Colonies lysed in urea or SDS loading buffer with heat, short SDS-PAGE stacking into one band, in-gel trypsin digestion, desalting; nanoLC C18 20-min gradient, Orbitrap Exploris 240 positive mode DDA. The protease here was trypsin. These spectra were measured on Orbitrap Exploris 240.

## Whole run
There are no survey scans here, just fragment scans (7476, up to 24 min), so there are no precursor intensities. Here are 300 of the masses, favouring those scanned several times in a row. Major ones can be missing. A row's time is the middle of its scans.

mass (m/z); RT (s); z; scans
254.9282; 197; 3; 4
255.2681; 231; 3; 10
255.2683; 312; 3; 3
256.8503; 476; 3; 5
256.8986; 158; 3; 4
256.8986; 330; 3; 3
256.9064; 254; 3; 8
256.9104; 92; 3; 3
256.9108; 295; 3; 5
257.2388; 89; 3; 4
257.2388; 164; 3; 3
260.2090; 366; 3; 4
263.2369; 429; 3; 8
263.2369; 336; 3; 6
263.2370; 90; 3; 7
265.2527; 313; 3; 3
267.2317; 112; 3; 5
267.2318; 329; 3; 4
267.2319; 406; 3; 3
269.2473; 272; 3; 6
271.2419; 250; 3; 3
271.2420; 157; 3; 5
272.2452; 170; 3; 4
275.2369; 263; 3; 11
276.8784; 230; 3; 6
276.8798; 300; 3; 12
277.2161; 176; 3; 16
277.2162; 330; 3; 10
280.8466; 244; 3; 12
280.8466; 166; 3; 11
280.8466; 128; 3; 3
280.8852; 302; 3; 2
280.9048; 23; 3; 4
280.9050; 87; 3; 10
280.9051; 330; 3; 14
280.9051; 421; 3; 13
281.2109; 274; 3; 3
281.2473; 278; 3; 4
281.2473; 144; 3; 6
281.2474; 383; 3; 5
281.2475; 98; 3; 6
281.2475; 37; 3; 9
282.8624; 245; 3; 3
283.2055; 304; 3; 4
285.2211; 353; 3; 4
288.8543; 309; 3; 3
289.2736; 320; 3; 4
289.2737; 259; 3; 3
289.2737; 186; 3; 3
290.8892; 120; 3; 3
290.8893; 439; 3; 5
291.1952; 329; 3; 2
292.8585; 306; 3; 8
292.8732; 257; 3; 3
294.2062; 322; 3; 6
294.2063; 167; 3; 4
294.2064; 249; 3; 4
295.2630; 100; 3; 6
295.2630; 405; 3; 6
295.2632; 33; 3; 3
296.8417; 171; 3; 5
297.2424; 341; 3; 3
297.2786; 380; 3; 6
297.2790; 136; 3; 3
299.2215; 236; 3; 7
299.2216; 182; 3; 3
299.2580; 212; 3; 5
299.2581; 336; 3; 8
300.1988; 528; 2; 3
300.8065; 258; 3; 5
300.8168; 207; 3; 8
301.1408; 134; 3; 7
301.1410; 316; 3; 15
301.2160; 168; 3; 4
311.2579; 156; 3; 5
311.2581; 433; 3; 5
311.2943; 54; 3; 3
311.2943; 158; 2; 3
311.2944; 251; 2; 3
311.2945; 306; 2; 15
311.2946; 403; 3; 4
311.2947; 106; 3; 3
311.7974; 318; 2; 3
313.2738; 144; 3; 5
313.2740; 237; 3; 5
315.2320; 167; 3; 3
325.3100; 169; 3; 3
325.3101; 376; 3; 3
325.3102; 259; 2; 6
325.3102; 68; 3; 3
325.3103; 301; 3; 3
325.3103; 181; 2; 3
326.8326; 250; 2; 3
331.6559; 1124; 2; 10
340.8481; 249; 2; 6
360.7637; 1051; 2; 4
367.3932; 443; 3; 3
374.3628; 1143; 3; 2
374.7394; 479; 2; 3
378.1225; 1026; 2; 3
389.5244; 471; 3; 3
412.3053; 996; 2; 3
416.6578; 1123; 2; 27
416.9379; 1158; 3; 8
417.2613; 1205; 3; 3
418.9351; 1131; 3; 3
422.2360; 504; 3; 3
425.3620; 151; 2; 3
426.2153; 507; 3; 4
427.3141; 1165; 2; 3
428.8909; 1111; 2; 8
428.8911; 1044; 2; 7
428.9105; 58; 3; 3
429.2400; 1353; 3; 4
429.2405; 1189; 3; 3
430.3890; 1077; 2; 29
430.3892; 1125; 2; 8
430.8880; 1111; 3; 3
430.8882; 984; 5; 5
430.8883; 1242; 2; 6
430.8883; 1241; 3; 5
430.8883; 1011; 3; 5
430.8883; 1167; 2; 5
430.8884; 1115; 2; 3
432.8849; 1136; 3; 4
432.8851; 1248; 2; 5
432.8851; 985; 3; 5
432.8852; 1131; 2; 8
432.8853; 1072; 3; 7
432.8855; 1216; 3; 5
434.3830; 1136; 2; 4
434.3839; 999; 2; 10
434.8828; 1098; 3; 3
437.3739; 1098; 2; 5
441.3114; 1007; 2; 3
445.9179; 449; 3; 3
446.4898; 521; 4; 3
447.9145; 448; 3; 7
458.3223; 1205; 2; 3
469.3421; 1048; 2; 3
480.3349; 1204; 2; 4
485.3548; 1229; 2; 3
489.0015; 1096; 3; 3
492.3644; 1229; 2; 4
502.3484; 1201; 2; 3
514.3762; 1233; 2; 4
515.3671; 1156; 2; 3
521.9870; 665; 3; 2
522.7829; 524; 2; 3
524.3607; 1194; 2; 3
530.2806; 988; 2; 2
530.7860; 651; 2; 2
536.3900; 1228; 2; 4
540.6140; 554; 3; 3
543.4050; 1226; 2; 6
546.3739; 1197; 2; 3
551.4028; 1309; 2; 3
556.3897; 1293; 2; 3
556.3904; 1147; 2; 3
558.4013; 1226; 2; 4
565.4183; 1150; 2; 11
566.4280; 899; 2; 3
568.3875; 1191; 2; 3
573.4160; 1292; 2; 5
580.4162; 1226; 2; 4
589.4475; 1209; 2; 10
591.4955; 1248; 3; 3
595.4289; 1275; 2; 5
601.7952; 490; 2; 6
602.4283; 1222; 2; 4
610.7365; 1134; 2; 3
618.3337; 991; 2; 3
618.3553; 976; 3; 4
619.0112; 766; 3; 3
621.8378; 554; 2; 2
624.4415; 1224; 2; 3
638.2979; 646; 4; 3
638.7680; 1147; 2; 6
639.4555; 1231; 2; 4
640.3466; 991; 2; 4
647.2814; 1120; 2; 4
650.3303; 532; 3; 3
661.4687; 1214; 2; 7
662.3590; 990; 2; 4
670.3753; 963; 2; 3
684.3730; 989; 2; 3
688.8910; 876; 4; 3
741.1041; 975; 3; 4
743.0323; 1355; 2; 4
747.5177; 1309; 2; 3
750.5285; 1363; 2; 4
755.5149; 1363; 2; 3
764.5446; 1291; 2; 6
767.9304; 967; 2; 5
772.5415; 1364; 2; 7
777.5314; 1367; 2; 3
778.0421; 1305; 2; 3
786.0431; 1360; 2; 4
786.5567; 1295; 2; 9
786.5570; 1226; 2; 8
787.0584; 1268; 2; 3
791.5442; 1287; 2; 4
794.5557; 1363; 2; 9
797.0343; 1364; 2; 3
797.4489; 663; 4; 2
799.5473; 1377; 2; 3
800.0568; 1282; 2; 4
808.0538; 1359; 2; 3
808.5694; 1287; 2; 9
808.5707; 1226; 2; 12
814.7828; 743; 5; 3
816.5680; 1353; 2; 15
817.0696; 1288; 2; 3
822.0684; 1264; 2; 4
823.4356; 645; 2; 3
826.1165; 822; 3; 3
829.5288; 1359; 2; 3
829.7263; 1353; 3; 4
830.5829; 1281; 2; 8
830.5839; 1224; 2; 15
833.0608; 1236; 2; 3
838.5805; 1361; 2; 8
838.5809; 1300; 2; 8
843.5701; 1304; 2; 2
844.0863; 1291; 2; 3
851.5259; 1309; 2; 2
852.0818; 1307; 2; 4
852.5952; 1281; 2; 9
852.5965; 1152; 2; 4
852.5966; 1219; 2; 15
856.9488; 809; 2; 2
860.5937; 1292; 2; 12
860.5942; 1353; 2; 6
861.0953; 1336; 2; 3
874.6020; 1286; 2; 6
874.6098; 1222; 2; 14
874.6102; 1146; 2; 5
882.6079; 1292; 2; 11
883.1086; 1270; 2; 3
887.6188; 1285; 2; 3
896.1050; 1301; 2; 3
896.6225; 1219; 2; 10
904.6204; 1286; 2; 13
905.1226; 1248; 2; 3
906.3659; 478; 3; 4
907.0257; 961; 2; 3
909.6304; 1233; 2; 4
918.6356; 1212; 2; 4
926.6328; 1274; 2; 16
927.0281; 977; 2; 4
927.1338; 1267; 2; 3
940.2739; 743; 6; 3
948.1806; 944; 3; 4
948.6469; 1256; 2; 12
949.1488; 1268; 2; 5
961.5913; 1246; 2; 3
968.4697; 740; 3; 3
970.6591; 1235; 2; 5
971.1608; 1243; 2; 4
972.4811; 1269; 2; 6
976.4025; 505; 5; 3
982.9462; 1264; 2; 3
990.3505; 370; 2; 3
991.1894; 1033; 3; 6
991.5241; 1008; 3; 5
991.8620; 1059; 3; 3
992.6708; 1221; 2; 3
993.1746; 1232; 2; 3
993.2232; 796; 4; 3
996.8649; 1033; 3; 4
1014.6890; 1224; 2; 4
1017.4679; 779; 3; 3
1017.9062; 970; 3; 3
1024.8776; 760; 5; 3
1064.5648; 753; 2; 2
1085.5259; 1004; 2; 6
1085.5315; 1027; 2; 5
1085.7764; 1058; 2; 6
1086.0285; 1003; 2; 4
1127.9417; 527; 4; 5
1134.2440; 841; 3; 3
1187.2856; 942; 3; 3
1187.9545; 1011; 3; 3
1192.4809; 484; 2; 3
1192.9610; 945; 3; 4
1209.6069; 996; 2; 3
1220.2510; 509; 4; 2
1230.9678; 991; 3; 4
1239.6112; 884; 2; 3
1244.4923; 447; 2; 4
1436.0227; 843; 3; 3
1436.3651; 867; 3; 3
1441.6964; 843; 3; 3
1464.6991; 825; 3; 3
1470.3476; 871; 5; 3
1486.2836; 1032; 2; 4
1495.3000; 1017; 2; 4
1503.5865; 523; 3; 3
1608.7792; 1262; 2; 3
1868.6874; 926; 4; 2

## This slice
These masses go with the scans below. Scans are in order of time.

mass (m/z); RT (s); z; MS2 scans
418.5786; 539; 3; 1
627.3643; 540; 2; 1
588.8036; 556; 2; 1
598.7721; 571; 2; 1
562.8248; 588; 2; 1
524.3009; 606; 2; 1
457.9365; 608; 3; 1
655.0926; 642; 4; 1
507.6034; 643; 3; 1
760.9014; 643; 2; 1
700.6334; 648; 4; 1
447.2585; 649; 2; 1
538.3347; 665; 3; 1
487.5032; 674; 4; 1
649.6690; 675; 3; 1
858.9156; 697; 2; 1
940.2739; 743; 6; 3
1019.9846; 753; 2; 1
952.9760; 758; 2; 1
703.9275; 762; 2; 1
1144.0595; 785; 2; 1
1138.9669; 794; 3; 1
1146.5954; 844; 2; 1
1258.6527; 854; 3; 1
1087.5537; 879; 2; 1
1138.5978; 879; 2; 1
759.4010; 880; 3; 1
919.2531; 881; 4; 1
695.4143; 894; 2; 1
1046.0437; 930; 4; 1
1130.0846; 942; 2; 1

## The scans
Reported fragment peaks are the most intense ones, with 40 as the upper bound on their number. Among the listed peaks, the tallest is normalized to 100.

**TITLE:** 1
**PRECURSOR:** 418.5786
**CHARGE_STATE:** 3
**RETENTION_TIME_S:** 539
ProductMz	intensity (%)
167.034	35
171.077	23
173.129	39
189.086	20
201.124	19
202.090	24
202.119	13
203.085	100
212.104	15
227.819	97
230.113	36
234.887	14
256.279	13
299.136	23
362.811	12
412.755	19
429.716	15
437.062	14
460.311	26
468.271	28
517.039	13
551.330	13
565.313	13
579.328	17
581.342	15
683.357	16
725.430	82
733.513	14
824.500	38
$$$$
Peptide: LSTQVGAHSLLK
Probability: 90%
Runners-up: none
Annotation: a2 (173.13), b2 (201.12), y8^2 (412.76), y4 (460.31), y9-NH3^2 (468.27), y7 (725.43), y8 (824.50)

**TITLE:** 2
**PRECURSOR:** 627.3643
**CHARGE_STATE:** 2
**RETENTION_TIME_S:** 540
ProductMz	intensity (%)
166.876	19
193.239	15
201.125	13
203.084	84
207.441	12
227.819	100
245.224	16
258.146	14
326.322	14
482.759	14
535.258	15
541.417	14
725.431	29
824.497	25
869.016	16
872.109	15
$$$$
Same neutral mass as scan 1, at another charge and at about the same time. Recurring here: that scan's b2, y7 and y8.
Peptide: LSTQVGAHSLLK
Probability: 90%
Runners-up: none
Annotation: b2 (201.13), y7 (725.43), y8 (824.50)

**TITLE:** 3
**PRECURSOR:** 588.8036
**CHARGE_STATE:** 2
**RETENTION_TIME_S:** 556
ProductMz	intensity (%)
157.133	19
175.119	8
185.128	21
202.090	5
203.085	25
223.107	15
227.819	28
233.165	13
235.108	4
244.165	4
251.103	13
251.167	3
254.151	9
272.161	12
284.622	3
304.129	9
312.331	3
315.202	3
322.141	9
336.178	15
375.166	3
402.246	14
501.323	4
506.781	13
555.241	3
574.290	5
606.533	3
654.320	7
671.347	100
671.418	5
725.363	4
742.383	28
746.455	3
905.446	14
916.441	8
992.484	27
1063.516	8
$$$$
Peptide: LASYAPGDLNR
Probability: 99%
Runners-up: none
Annotation: a2 (157.13), y1 (175.12), b2 (185.13), int. SY-CO (223.11), int. YA (235.11), a3 (244.17), int. SY (251.10), b3-H2O (254.15), b3 (272.16), int. ASY-H2O (304.13), int. ASY (322.14), y6^2 (336.18), y3 (402.25), y5 (574.29), y6-NH3 (654.32), y6 (671.35), y7-NH3 (725.36), y7 (742.38), y8 (905.45), y9 (992.48), y10 (1063.52)

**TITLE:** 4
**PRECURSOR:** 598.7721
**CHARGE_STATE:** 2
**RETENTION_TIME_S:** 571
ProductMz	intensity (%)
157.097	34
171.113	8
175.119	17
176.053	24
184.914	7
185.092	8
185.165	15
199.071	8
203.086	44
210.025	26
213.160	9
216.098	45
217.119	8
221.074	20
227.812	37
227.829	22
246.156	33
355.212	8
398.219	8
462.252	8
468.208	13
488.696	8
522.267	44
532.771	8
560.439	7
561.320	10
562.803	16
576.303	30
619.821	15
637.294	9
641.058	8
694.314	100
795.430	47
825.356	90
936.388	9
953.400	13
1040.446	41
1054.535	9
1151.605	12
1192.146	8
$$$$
Peptide: GVSQMGDFEAR
Probability: 99%
Runners-up: none
Annotation: b2 (157.10), y1 (175.12), int. SQ (216.10), y2 (246.16), y8-H2O^2 (468.21), y4 (522.27), y5 (637.29), y6 (694.31), y7 (825.36), y8-NH3 (936.39), y9 (1040.45)

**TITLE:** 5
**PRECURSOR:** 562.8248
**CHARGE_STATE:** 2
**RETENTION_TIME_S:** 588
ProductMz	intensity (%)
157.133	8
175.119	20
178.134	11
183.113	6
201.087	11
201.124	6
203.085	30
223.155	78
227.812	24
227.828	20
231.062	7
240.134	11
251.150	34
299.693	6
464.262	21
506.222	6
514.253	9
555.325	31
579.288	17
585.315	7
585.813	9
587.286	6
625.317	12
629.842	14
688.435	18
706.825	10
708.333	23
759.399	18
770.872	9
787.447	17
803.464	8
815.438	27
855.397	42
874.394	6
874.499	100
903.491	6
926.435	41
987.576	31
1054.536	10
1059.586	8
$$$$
Peptide: HIADVTLLSR
Probability: 99%
Runners-up: none
Annotation: y1 (175.12), a2 (223.16), b2 (251.15), y6 (688.44), y7 (803.46), y8 (874.50), y9 (987.58)

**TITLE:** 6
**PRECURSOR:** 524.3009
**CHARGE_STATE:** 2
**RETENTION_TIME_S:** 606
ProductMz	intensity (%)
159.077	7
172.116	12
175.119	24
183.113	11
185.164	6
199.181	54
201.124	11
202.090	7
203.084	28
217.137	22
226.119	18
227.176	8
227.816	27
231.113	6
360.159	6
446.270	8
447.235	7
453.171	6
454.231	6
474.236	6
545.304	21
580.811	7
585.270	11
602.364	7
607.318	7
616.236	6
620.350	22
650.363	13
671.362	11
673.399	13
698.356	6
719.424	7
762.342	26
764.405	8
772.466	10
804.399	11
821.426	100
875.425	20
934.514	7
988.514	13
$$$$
Peptide: LIGNGFAVTR
Probability: 99%
Runners-up: none
Annotation: y1 (175.12), a2 (199.18), b2 (227.18), y4 (446.27), y6 (650.36), y7 (764.41), y8-NH3 (804.40), y8 (821.43), y9 (934.51)

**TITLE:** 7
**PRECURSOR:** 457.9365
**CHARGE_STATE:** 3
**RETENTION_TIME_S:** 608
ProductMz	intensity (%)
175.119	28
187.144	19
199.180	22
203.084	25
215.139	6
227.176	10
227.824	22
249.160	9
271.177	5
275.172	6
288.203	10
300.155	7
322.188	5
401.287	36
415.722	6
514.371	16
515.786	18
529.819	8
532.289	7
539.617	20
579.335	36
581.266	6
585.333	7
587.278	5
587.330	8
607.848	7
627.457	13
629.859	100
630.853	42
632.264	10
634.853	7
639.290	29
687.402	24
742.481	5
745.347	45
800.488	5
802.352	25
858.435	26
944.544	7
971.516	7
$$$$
Peptide: ITGRSDDLIIIR
Probability: 99%
Runners-up: none
Annotation: y1 (175.12), a2 (187.14), int. LI-CO (199.18), b2 (215.14), int. LI (227.18), y2-NH3 (271.18), y2 (288.20), y3 (401.29), y4 (514.37), y10^2 (579.34), y5 (627.46), y11^2 (629.86), y6 (742.48), b7 (745.35), b8 (858.44), y8 (944.54), b9 (971.52)

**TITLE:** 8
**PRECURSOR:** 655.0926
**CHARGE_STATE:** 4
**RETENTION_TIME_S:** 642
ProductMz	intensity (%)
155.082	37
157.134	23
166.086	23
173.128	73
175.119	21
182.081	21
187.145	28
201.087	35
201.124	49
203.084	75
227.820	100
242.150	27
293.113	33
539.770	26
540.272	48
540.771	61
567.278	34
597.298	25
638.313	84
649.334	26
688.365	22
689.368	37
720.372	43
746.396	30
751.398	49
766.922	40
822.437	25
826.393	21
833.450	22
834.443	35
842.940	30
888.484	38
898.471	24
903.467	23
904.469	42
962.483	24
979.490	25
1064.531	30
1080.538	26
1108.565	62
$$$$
Peptide: IQGGIEKAEKVQAEADQALAEYQK
Probability: 90%
Runners-up: none
Annotation: b2 (242.15), y4 (567.28), y5 (638.31), y6 (751.40), y7 (822.44), b16^2 (834.44), b17^2 (898.47)

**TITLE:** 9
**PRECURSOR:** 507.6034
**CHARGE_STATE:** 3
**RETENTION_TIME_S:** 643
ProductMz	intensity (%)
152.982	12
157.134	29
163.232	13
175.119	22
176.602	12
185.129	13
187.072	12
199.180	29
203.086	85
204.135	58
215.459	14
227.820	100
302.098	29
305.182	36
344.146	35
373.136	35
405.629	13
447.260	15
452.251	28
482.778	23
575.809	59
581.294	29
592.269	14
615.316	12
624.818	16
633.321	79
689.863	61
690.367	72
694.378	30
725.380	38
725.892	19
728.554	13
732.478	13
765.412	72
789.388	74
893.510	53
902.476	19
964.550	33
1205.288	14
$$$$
Peptide: AALDDAAKAIEFTGK
Probability: 99%
Runners-up: none
Annotation: int. AL-CO (157.13), int. AL (185.13), int. DA (187.07), y2 (204.14), int. DDA (302.10), y3 (305.18), int. LDD (344.15), int. DDAA (373.14), y8^2 (447.26), y4 (452.25), y9^2 (482.78), y11^2 (575.81), y5 (581.29), y12^2 (633.32), y13^2 (689.86), y13^2 13C (690.37), y6 (694.38), y14^2 (725.38), y7 (765.41), y8 (893.51), y9 (964.55)

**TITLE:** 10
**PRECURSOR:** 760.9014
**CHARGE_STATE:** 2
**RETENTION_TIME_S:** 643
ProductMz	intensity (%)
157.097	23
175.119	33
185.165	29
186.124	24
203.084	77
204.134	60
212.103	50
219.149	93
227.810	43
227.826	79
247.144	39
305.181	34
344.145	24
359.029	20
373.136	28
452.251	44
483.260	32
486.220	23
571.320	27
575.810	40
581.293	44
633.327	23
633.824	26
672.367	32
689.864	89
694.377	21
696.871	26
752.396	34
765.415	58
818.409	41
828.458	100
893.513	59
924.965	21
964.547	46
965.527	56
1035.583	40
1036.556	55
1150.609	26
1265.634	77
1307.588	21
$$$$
The same neutral mass as scan 9, in a different charge state and at about the same time. Shared peaks include scan 9's y5, y6, y7, y8, y9, y11^2, y12^2 and y13^2.
Peptide: AALDDAAKAIEFTGK
Probability: 99%
Runners-up: none
Annotation: y2-H2O (186.12), y2 (204.13), y3 (305.18), int. LDD (344.15), int. DDAA (373.14), y4 (452.25), b5 (486.22), y11^2 (575.81), y5 (581.29), y12^2 (633.33), y12^2 13C (633.82), y13^2 (689.86), y6 (694.38), y7 (765.42), y8 (893.51), y9 (964.55), y10 (1035.58), y11 (1150.61), y12 (1265.63)

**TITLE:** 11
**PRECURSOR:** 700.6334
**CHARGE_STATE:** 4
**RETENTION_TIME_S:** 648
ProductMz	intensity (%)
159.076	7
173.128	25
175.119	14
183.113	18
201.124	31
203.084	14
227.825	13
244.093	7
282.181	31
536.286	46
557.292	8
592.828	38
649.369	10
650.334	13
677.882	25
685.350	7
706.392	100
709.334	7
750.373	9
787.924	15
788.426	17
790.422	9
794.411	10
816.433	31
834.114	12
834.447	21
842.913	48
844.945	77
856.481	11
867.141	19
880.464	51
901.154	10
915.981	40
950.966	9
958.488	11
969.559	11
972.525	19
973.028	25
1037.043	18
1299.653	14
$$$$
Peptide: VTVLGEKELAAGGYGGLIGVGQGSTRGPR
Probability: 99%
Runners-up: none
Annotation: a2 (173.13), y1 (175.12), b2-H2O (183.11), b2 (201.12), b3-H2O (282.18), y11^2 (536.29), y12^2 (592.83), y13^2 (649.37), y14^2 (677.88), y15^2 (706.39), y16^2 (787.92), y16^2 13C (788.43), y17^2 (816.43), y26^3 (834.11), y26^3 13C (834.45), y18^2 (844.95), b8 (856.48), y27^3 (867.14), y19^2 (880.46), y20^2 (915.98), b9 (969.56), y21^2 (972.53), y21^2 13C (973.03), y22^2 (1037.04)

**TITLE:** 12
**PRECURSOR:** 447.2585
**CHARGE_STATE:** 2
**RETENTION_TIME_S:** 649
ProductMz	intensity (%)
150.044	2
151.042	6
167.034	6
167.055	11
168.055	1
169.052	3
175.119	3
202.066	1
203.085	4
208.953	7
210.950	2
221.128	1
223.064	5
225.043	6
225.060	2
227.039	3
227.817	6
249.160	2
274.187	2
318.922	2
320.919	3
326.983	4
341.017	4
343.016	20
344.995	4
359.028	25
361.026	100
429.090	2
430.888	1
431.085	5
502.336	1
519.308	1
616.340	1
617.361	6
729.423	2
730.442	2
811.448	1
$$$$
Peptide: YLDLITR
Probability: 90%
Runners-up: none
Annotation: y1 (175.12), a2 (249.16), y4 (502.34), y5 (617.36), y6 (730.44)

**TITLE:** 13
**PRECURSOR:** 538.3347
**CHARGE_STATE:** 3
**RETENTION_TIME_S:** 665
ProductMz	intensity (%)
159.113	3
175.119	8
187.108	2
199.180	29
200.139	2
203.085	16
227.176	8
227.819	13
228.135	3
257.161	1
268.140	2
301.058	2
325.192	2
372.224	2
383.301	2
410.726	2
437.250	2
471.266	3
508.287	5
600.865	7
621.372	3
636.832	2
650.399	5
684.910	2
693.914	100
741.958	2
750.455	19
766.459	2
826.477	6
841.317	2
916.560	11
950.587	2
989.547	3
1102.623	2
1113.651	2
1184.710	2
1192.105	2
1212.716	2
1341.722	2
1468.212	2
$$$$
Peptide: LLSVQRPVVLAYVR
Probability: 99%
Runners-up: none
Annotation: int. SV-CO (159.11), y1 (175.12), int. SV (187.11), a2 (199.18), int. VQ-CO (200.14), b2 (227.18), int. VQ (228.14), y2-NH3 (257.16), y3 (437.25), int. SVQR (471.27), y4 (508.29), y10^2 (600.87), y5 (621.37), y11^2 (650.40), y12-H2O^2 (684.91), y12^2 (693.91), y13^2 (750.46), y8 (916.56)

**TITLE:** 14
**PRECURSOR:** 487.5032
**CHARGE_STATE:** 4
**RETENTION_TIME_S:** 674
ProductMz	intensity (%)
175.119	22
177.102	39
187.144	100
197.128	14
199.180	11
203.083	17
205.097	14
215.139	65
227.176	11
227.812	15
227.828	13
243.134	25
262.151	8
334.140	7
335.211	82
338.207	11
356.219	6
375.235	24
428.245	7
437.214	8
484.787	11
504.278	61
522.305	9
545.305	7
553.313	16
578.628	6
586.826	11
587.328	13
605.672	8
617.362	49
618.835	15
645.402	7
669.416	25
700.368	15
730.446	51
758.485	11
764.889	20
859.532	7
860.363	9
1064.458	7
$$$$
Peptide: TIGFEYMHIADPLQRR
Probability: 99%
Runners-up: none
Annotation: y1 (175.12), int. GF-CO (177.10), a2 (187.14), b2-H2O (197.13), int. GF (205.10), b2 (215.14), y6^3 (262.15), int. GFE (334.14), y5^2 (335.21), y7^2 (428.25), int. HIAD (437.21), y8^2 (484.79), y9^2 (553.31), y10^2 (618.84), y5 (669.42), y11^2 (700.37), y12^2 (764.89)

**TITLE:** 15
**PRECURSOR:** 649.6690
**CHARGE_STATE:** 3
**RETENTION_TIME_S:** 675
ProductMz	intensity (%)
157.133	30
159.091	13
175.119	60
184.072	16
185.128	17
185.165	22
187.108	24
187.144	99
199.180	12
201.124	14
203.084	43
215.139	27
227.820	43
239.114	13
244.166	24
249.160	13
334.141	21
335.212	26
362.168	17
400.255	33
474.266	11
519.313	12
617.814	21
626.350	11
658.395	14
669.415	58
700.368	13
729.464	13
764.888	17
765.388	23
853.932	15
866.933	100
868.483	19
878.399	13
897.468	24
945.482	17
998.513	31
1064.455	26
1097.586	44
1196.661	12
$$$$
Same neutral mass as scan 14, in a different charge state and at about the same time. The peaks in common include that scan's b2, y1, y5, y5^2, y11^2 and y12^2.
Peptide: TIGFEYMHIADPLQRR
Probability: 90%
Runners-up: none
Annotation: y1 (175.12), a2 (187.14), b2 (215.14), a3 (244.17), int. GFE (334.14), y5^2 (335.21), y5 (669.42), y11^2 (700.37), y12^2 (764.89), y12^2 13C (765.39), y14^2 (866.93)
Probable second peptide in the scan: GSGAFGEFVVTGDVSKYTK [z=3] - y5 (626.35), y8 (897.47), y9 (998.51), y10 (1097.59)

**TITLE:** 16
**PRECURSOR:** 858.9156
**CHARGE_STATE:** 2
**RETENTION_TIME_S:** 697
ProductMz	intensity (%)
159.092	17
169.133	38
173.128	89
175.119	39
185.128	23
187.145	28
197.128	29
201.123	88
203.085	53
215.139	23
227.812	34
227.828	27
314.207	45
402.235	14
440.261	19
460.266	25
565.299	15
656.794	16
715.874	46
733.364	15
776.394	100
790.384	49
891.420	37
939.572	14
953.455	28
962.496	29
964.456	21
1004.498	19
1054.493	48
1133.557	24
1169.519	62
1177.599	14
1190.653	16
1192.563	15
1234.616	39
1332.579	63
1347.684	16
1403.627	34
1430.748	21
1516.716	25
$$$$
Peptide: TVLAYDTYGGTDWVR
Probability: 99%
Runners-up: none
Annotation: W immonium (159.09), a2 (173.13), y1 (175.12), int. LA (185.13), b2 (201.12), b3 (314.21), y3 (460.27), y6 (733.36), y7 (790.38), y8 (953.46), y9 (1054.49), y10 (1169.52), y11 (1332.58), y12 (1403.63), y13 (1516.72)

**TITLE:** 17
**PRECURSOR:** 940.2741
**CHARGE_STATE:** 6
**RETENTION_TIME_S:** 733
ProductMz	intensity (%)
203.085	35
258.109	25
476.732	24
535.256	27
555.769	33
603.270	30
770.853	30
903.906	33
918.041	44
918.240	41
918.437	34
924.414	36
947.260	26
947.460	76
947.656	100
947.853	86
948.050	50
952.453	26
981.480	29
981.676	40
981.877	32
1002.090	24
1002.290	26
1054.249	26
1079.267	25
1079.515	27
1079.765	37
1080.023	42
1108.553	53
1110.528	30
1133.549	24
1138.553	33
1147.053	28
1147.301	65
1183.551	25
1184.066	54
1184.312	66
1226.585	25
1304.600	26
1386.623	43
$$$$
Peptide: unassigned

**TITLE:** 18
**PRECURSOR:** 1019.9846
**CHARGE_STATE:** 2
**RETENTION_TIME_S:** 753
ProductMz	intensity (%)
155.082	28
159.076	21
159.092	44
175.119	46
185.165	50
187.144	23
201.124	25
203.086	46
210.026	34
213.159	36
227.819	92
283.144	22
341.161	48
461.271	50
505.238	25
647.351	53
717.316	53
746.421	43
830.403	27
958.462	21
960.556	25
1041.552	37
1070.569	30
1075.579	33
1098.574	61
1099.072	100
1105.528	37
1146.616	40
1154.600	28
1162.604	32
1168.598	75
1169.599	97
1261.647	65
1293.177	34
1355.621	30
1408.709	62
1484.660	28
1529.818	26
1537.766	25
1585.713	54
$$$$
Peptide: GPWITESYFQLPDNSER
Probability: 90%
Runners-up: none
Annotation: b2 (155.08), W immonium (159.09), y1 (175.12), b3 (341.16), y4 (505.24), y6 (717.32), y7 (830.40), y8 (958.46), y9 (1105.53), y11 (1355.62), y12 (1484.66), y13 (1585.71)
Probable second peptide in the scan: LSNGEEFDADTIVWSAGVK [z=2] - b2 (201.12), y5 (461.27), y6 (647.35), y7 (746.42), y9 (960.56), y10 (1075.58), y11 (1146.62), y12 (1261.65), y13 (1408.71)

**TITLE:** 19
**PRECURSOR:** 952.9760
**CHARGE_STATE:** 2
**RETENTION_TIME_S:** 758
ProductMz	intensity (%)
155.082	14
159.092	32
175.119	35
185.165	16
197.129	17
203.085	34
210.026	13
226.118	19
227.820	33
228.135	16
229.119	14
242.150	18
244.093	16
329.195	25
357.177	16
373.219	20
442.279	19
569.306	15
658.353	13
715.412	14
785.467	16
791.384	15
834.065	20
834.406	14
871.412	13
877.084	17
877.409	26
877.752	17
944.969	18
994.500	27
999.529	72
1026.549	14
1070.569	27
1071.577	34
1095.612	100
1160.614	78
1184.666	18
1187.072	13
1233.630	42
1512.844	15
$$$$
Peptide: AAADSTDLPVMLYDIPGR
Probability: 60%
Runners-up: none
Annotation: y1 (175.12), y3 (329.20), y4 (442.28), y10 (1160.61)

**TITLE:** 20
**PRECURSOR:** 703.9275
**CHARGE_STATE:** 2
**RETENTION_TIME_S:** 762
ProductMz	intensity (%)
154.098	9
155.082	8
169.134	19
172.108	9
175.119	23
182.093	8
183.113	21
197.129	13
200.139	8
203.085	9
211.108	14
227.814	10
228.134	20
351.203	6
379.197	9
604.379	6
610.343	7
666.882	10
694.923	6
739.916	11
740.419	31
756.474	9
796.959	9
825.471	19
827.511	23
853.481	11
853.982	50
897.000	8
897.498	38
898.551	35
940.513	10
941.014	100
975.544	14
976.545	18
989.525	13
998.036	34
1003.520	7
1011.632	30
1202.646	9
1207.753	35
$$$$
Peptide: QAPVLAANVLAALR
Probability: 90%
Runners-up: none
Annotation: a2 (172.11), y1 (175.12), b2-H2O (182.09), b4-NH3 (379.20), y12^2 (604.38), parent-H2O^2 (694.92), y7 (756.47), y8 (827.51), y9 (898.55), y10 (1011.63), y12 (1207.75)

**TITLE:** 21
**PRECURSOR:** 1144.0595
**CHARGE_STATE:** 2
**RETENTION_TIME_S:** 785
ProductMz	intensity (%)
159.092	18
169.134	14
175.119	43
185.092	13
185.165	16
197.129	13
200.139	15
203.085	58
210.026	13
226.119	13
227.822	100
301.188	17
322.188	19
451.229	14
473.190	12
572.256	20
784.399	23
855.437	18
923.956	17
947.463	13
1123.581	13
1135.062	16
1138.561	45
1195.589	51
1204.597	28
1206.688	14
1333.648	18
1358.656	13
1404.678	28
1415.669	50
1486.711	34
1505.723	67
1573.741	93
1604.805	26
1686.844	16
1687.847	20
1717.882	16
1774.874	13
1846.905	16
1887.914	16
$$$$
Peptide: GTGIANSISAGYGPWAGYIEFR
Probability: 99%
Runners-up: none
Annotation: W immonium (159.09), y1 (175.12), y2 (322.19), y3 (451.23), y6 (784.40), y7 (855.44), parent-H2O^2 (1135.06), y9 (1138.56), y10 (1195.59), y11 (1358.66), y12 (1415.67), y13 (1486.71), y14 (1573.74), y15 (1686.84), y15 13C (1687.85), y17 (1887.91)

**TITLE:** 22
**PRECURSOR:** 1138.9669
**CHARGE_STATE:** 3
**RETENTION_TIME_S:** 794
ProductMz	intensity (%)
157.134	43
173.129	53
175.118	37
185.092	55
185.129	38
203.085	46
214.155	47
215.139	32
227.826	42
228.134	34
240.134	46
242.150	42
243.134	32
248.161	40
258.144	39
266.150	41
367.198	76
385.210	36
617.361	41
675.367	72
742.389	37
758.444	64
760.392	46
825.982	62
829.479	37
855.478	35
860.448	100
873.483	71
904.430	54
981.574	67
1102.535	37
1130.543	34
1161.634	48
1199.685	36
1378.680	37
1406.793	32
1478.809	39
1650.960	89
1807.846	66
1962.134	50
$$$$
Peptide: AIETLQNQLAEELPTLPLLQGNQIAVAGKDVK
Probability: 60%
Runners-up: none
Annotation: a2 (157.13), b2 (185.13), int. VAG (228.13), int. AVA (242.15), y6 (617.36), y16^2 (825.98), y19^2 (981.57), y12 (1199.69), y16 (1650.96), y19 (1962.13)

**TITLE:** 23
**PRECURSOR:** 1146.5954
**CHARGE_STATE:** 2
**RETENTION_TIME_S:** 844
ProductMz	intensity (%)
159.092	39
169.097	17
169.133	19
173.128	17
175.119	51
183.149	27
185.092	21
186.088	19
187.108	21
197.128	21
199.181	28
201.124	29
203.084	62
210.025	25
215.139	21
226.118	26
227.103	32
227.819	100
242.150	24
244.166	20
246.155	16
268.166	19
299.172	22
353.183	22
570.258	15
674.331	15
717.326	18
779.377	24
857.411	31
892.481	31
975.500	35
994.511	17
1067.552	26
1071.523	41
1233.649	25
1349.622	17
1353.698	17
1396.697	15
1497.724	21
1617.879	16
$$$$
Peptide: QGLALQINAFNFPVWGM[Oxidation]LEK
Probability: 60%
Runners-up: none
Annotation: W immonium (159.09), b2 (186.09), b3 (299.17), b4-NH3 (353.18), y6 (779.38), b9-NH3 (892.48), y8 (975.50)

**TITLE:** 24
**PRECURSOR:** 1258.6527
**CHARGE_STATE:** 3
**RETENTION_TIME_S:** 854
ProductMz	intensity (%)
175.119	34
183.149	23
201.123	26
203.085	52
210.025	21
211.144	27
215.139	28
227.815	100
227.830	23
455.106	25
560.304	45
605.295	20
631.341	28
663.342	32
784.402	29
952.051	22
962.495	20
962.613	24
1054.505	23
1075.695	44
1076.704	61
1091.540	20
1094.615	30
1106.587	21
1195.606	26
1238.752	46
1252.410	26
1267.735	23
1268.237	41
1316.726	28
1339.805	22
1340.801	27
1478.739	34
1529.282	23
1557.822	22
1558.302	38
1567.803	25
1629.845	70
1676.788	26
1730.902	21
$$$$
Peptide: EGLPTIRDIVEQTDLYTVTPDTPISQLFAPSSAAK
Probability: 60%
Runners-up: none
Annotation: y2-NH3 (201.12), y6 (560.30), y7 (631.34), b14^2 (784.40), b10 (1094.62), y11 (1106.59), y13 (1316.73), b14 (1567.80), y16 (1629.85), y17 (1730.90)

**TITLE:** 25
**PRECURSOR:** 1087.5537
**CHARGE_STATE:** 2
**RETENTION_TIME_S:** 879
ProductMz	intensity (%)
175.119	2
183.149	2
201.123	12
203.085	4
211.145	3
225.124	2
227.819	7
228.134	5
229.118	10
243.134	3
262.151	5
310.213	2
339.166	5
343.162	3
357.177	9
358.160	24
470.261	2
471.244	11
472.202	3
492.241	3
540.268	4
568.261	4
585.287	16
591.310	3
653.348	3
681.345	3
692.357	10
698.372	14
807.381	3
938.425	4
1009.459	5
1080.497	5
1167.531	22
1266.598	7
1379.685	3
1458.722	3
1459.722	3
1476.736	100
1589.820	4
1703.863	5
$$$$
Peptide: DIELNIPLVSAAMDTVTESR
Probability: 99%
Runners-up: none
Annotation: y1 (175.12), int. IP-CO (183.15), a2 (201.12), int. AM (203.09), int. IP (211.15), int. IE-H2O (225.12), int. LN (228.13), b2 (229.12), int. IE (243.13), y2 (262.15), int. PLV (310.21), int. ELN-H2O (339.17), int. ELN (357.18), b3 (358.16), int. IELN (470.26), b4 (471.24), y4 (492.24), b5-NH3 (568.26), b5 (585.29), y5 (591.31), b6-NH3 (681.35), y6 (692.36), b6 (698.37), y7 (807.38), y8 (938.43), y9 (1009.46), y10 (1080.50), y11 (1167.53), y12 (1266.60), y13 (1379.69), y14-H2O (1458.72), y14-NH3 (1459.72), y14 (1476.74), y15 (1589.82), y16 (1703.86)

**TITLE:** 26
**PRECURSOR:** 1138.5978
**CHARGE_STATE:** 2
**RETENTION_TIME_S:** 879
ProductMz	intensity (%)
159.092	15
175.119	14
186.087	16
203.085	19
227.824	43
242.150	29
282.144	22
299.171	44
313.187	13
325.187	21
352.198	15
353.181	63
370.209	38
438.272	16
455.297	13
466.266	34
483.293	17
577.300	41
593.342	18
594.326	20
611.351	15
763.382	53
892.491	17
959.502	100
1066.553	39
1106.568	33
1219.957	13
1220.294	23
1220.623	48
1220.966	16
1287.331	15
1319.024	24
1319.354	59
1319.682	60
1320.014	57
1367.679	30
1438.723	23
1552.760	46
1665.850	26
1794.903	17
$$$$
Peptide: QGLALQINAFNFPVWGMLEK
Probability: 99%
Runners-up: none
Annotation: W immonium (159.09), b2 (186.09), int. LQ (242.15), b3-NH3 (282.14), b3 (299.17), int. ALQ (313.19), b4-H2O (352.20), b4-NH3 (353.18), b4 (370.21), a5 (455.30), b5-NH3 (466.27), b5 (483.29), y5 (577.30), b6-H2O (593.34), b6-NH3 (594.33), b6 (611.35), y6 (763.38), b9-NH3 (892.49), y8 (959.50), y9 (1106.57), y10 (1220.62), y11 (1367.68), y12 (1438.72), y13 (1552.76), y14 (1665.85)

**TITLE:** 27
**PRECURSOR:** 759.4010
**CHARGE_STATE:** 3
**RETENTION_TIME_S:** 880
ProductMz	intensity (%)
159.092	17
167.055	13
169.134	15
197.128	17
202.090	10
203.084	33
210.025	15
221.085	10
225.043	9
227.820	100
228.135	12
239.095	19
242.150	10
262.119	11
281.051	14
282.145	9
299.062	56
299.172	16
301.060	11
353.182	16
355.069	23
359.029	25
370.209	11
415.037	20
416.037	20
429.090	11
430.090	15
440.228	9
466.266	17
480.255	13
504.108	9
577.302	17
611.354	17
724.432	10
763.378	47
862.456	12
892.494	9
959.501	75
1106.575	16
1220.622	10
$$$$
The same neutral mass as scan 26, at another charge and at about the same time. Recurring here: scan 26's b3, b4, b6, y5, y6, y8, y9 and y10.
Peptide: QGLALQINAFNFPVWGMLEK
Probability: 99%
Runners-up: none
Annotation: W immonium (159.09), int. GLA (242.15), b3-NH3 (282.15), b3 (299.17), b4-NH3 (353.18), b4 (370.21), int. PVWG (440.23), b5-NH3 (466.27), y8^2 (480.26), y5 (577.30), b6 (611.35), b7 (724.43), y6 (763.38), y7 (862.46), b9-NH3 (892.49), y8 (959.50), y9 (1106.58), y10 (1220.62)

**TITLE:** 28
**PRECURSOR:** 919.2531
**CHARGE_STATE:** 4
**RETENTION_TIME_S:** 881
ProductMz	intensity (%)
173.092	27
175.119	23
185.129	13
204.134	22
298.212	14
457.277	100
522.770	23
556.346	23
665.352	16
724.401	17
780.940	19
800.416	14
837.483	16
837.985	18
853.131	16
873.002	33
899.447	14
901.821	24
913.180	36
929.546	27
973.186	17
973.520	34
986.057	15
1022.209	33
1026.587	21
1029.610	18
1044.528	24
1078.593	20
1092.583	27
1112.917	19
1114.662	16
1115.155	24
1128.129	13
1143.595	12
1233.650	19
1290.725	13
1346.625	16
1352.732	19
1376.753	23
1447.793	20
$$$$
Peptide: TAMNSVLEGKDEAVGLSLIALLAGGHVLLEDVPGVGK as its M+1 isotope
Probability: 90%
Runners-up: none
Annotation: b2 (173.09), int. IA (185.13), y2 (204.13), int. LIA (298.21), y5 (457.28), y6 (556.35), y15^2 (724.40), y16^2 (780.94), y8 (800.42), y17^2 (837.48), y17^2 13C (837.99), y18^2 (873.00), y19^2 (929.55), y10 (1026.59), y21^2 (1029.61), y23^2 (1114.66), y23^2 13C (1115.16), b13 (1346.63), y14 (1376.75), y15 (1447.79)

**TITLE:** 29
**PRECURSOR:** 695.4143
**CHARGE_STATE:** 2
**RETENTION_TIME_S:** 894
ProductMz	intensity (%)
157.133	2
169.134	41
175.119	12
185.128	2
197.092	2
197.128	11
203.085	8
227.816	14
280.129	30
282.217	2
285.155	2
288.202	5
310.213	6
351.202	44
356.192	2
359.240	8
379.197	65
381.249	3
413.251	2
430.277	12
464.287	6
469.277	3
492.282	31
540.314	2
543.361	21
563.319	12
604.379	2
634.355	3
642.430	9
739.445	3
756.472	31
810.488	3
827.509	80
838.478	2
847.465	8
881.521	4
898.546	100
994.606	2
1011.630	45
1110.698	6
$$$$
Relative to scan 20, this peptide measures about 17.03 Da lighter. Recurring here: scan 20's y1, y7, y8, y9, y10 and y12^2.
Peptide: [Gln->pyro-Glu]-QAPVLAANVLAALR
Probability: 99%
Runners-up: none
Annotation: int. LA-CO (157.13), int. PV-CO (169.13), y1 (175.12), int. LA (185.13), int. PV (197.13), b3 (280.13), int. ANV (285.16), y2 (288.20), int. PVL (310.21), a4 (351.20), int. AANV (356.19), y3 (359.24), b4 (379.20), int. APVL (381.25), y4-NH3 (413.25), y4 (430.28), a5 (464.29), b5 (492.28), y5 (543.36), b6 (563.32), y12^2 (604.38), b7 (634.36), y6 (642.43), y7-NH3 (739.45), y7 (756.47), y8-NH3 (810.49), y8 (827.51), b9 (847.47), y9-NH3 (881.52), y9 (898.55), y10-NH3 (994.61), y10 (1011.63), y11 (1110.70)

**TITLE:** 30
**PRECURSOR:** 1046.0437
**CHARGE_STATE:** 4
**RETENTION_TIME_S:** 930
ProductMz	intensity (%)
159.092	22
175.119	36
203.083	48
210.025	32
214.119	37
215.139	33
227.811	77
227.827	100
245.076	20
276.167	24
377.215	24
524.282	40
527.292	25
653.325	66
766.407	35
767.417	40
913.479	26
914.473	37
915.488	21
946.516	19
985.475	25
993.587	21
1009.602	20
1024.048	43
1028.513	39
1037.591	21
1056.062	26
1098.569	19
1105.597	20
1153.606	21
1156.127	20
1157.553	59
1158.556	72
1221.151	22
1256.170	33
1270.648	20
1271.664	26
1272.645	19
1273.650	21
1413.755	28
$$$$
Peptide: RQELPETMLGSIDSIAETVLAVLTAEDRPQANVTQWAK
Probability: 60%
Runners-up: none
Annotation: W immonium (159.09), b4 (527.29), y16^2 (914.47), b8 (985.48), y9-NH3 (1028.51), y19^2 (1056.06), b9 (1098.57), y20^2 (1105.60), y21^2 (1156.13), y23^2 (1256.17), y26^2 (1413.76)

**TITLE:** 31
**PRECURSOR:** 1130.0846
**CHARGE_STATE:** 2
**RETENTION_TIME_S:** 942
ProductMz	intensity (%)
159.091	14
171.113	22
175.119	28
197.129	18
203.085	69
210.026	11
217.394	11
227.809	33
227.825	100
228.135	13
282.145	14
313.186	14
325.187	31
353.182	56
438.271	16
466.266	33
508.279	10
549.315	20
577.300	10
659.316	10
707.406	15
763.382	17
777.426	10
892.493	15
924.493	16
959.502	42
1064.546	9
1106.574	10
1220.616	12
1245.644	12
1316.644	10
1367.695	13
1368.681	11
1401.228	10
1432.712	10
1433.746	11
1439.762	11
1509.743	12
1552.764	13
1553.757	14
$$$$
Against scan 26, this peptide measures about 17.03 Da lighter. Recurring here: scan 26's y5, y6, y8, y9, y10, y11 and y13. Shifted by that mass: scan 26's b3 to 282.15, b4 to 353.18, b5 to 466.27.
Peptide: [Gln->pyro-Glu]-QGLALQINAFNFPVWGMLEK
Probability: 99%
Runners-up: none
Annotation: W immonium (159.09), b3 (282.15), int. ALQ (313.19), a4 (325.19), b4 (353.18), a5 (438.27), b5 (466.27), y5 (577.30), b7 (707.41), y6 (763.38), b9 (892.49), y8 (959.50), y9 (1106.57), y10 (1220.62), y11 (1367.70), y13 (1552.76), y13 13C (1553.76)

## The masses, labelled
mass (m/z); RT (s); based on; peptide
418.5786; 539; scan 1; LSTQVGAHSLLK
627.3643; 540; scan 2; LSTQVGAHSLLK
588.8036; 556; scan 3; LASYAPGDLNR
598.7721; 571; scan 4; GVSQMGDFEAR
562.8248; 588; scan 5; HIADVTLLSR
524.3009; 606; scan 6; LIGNGFAVTR
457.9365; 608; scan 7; ITGRSDDLIIIR
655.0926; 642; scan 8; IQGGIEKAEKVQAEADQALAEYQK
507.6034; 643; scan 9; AALDDAAKAIEFTGK
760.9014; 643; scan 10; AALDDAAKAIEFTGK
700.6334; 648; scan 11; VTVLGEKELAAGGYGGLIGVGQGSTRGPR
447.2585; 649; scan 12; YLDLITR
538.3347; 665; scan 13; LLSVQRPVVLAYVR
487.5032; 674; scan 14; TIGFEYMHIADPLQRR
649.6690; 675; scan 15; TIGFEYMHIADPLQRR
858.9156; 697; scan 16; TVLAYDTYGGTDWVR
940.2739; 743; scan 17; no label
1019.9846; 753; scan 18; GPWITESYFQLPDNSER
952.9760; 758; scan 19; AAADSTDLPVMLYDIPGR (uncertain)
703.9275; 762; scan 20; QAPVLAANVLAALR
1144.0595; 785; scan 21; GTGIANSISAGYGPWAGYIEFR
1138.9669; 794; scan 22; AIETLQNQLAEELPTLPLLQGNQIAVAGKDVK (uncertain)
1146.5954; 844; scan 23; QGLALQINAFNFPVWGM[Oxidation]LEK (uncertain)
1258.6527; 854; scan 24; EGLPTIRDIVEQTDLYTVTPDTPISQLFAPSSAAK (uncertain)
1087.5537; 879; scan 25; DIELNIPLVSAAMDTVTESR
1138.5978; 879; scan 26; QGLALQINAFNFPVWGMLEK
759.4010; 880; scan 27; QGLALQINAFNFPVWGMLEK
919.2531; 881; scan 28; TAMNSVLEGKDEAVGLSLIALLAGGHVLLEDVPGVGK as its M+1 isotope
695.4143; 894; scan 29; [Gln->pyro-Glu]-QAPVLAANVLAALR
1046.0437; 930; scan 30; RQELPETMLGSIDSIAETVLAVLTAEDRPQANVTQWAK (uncertain)
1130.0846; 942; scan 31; [Gln->pyro-Glu]-QGLALQINAFNFPVWGMLEK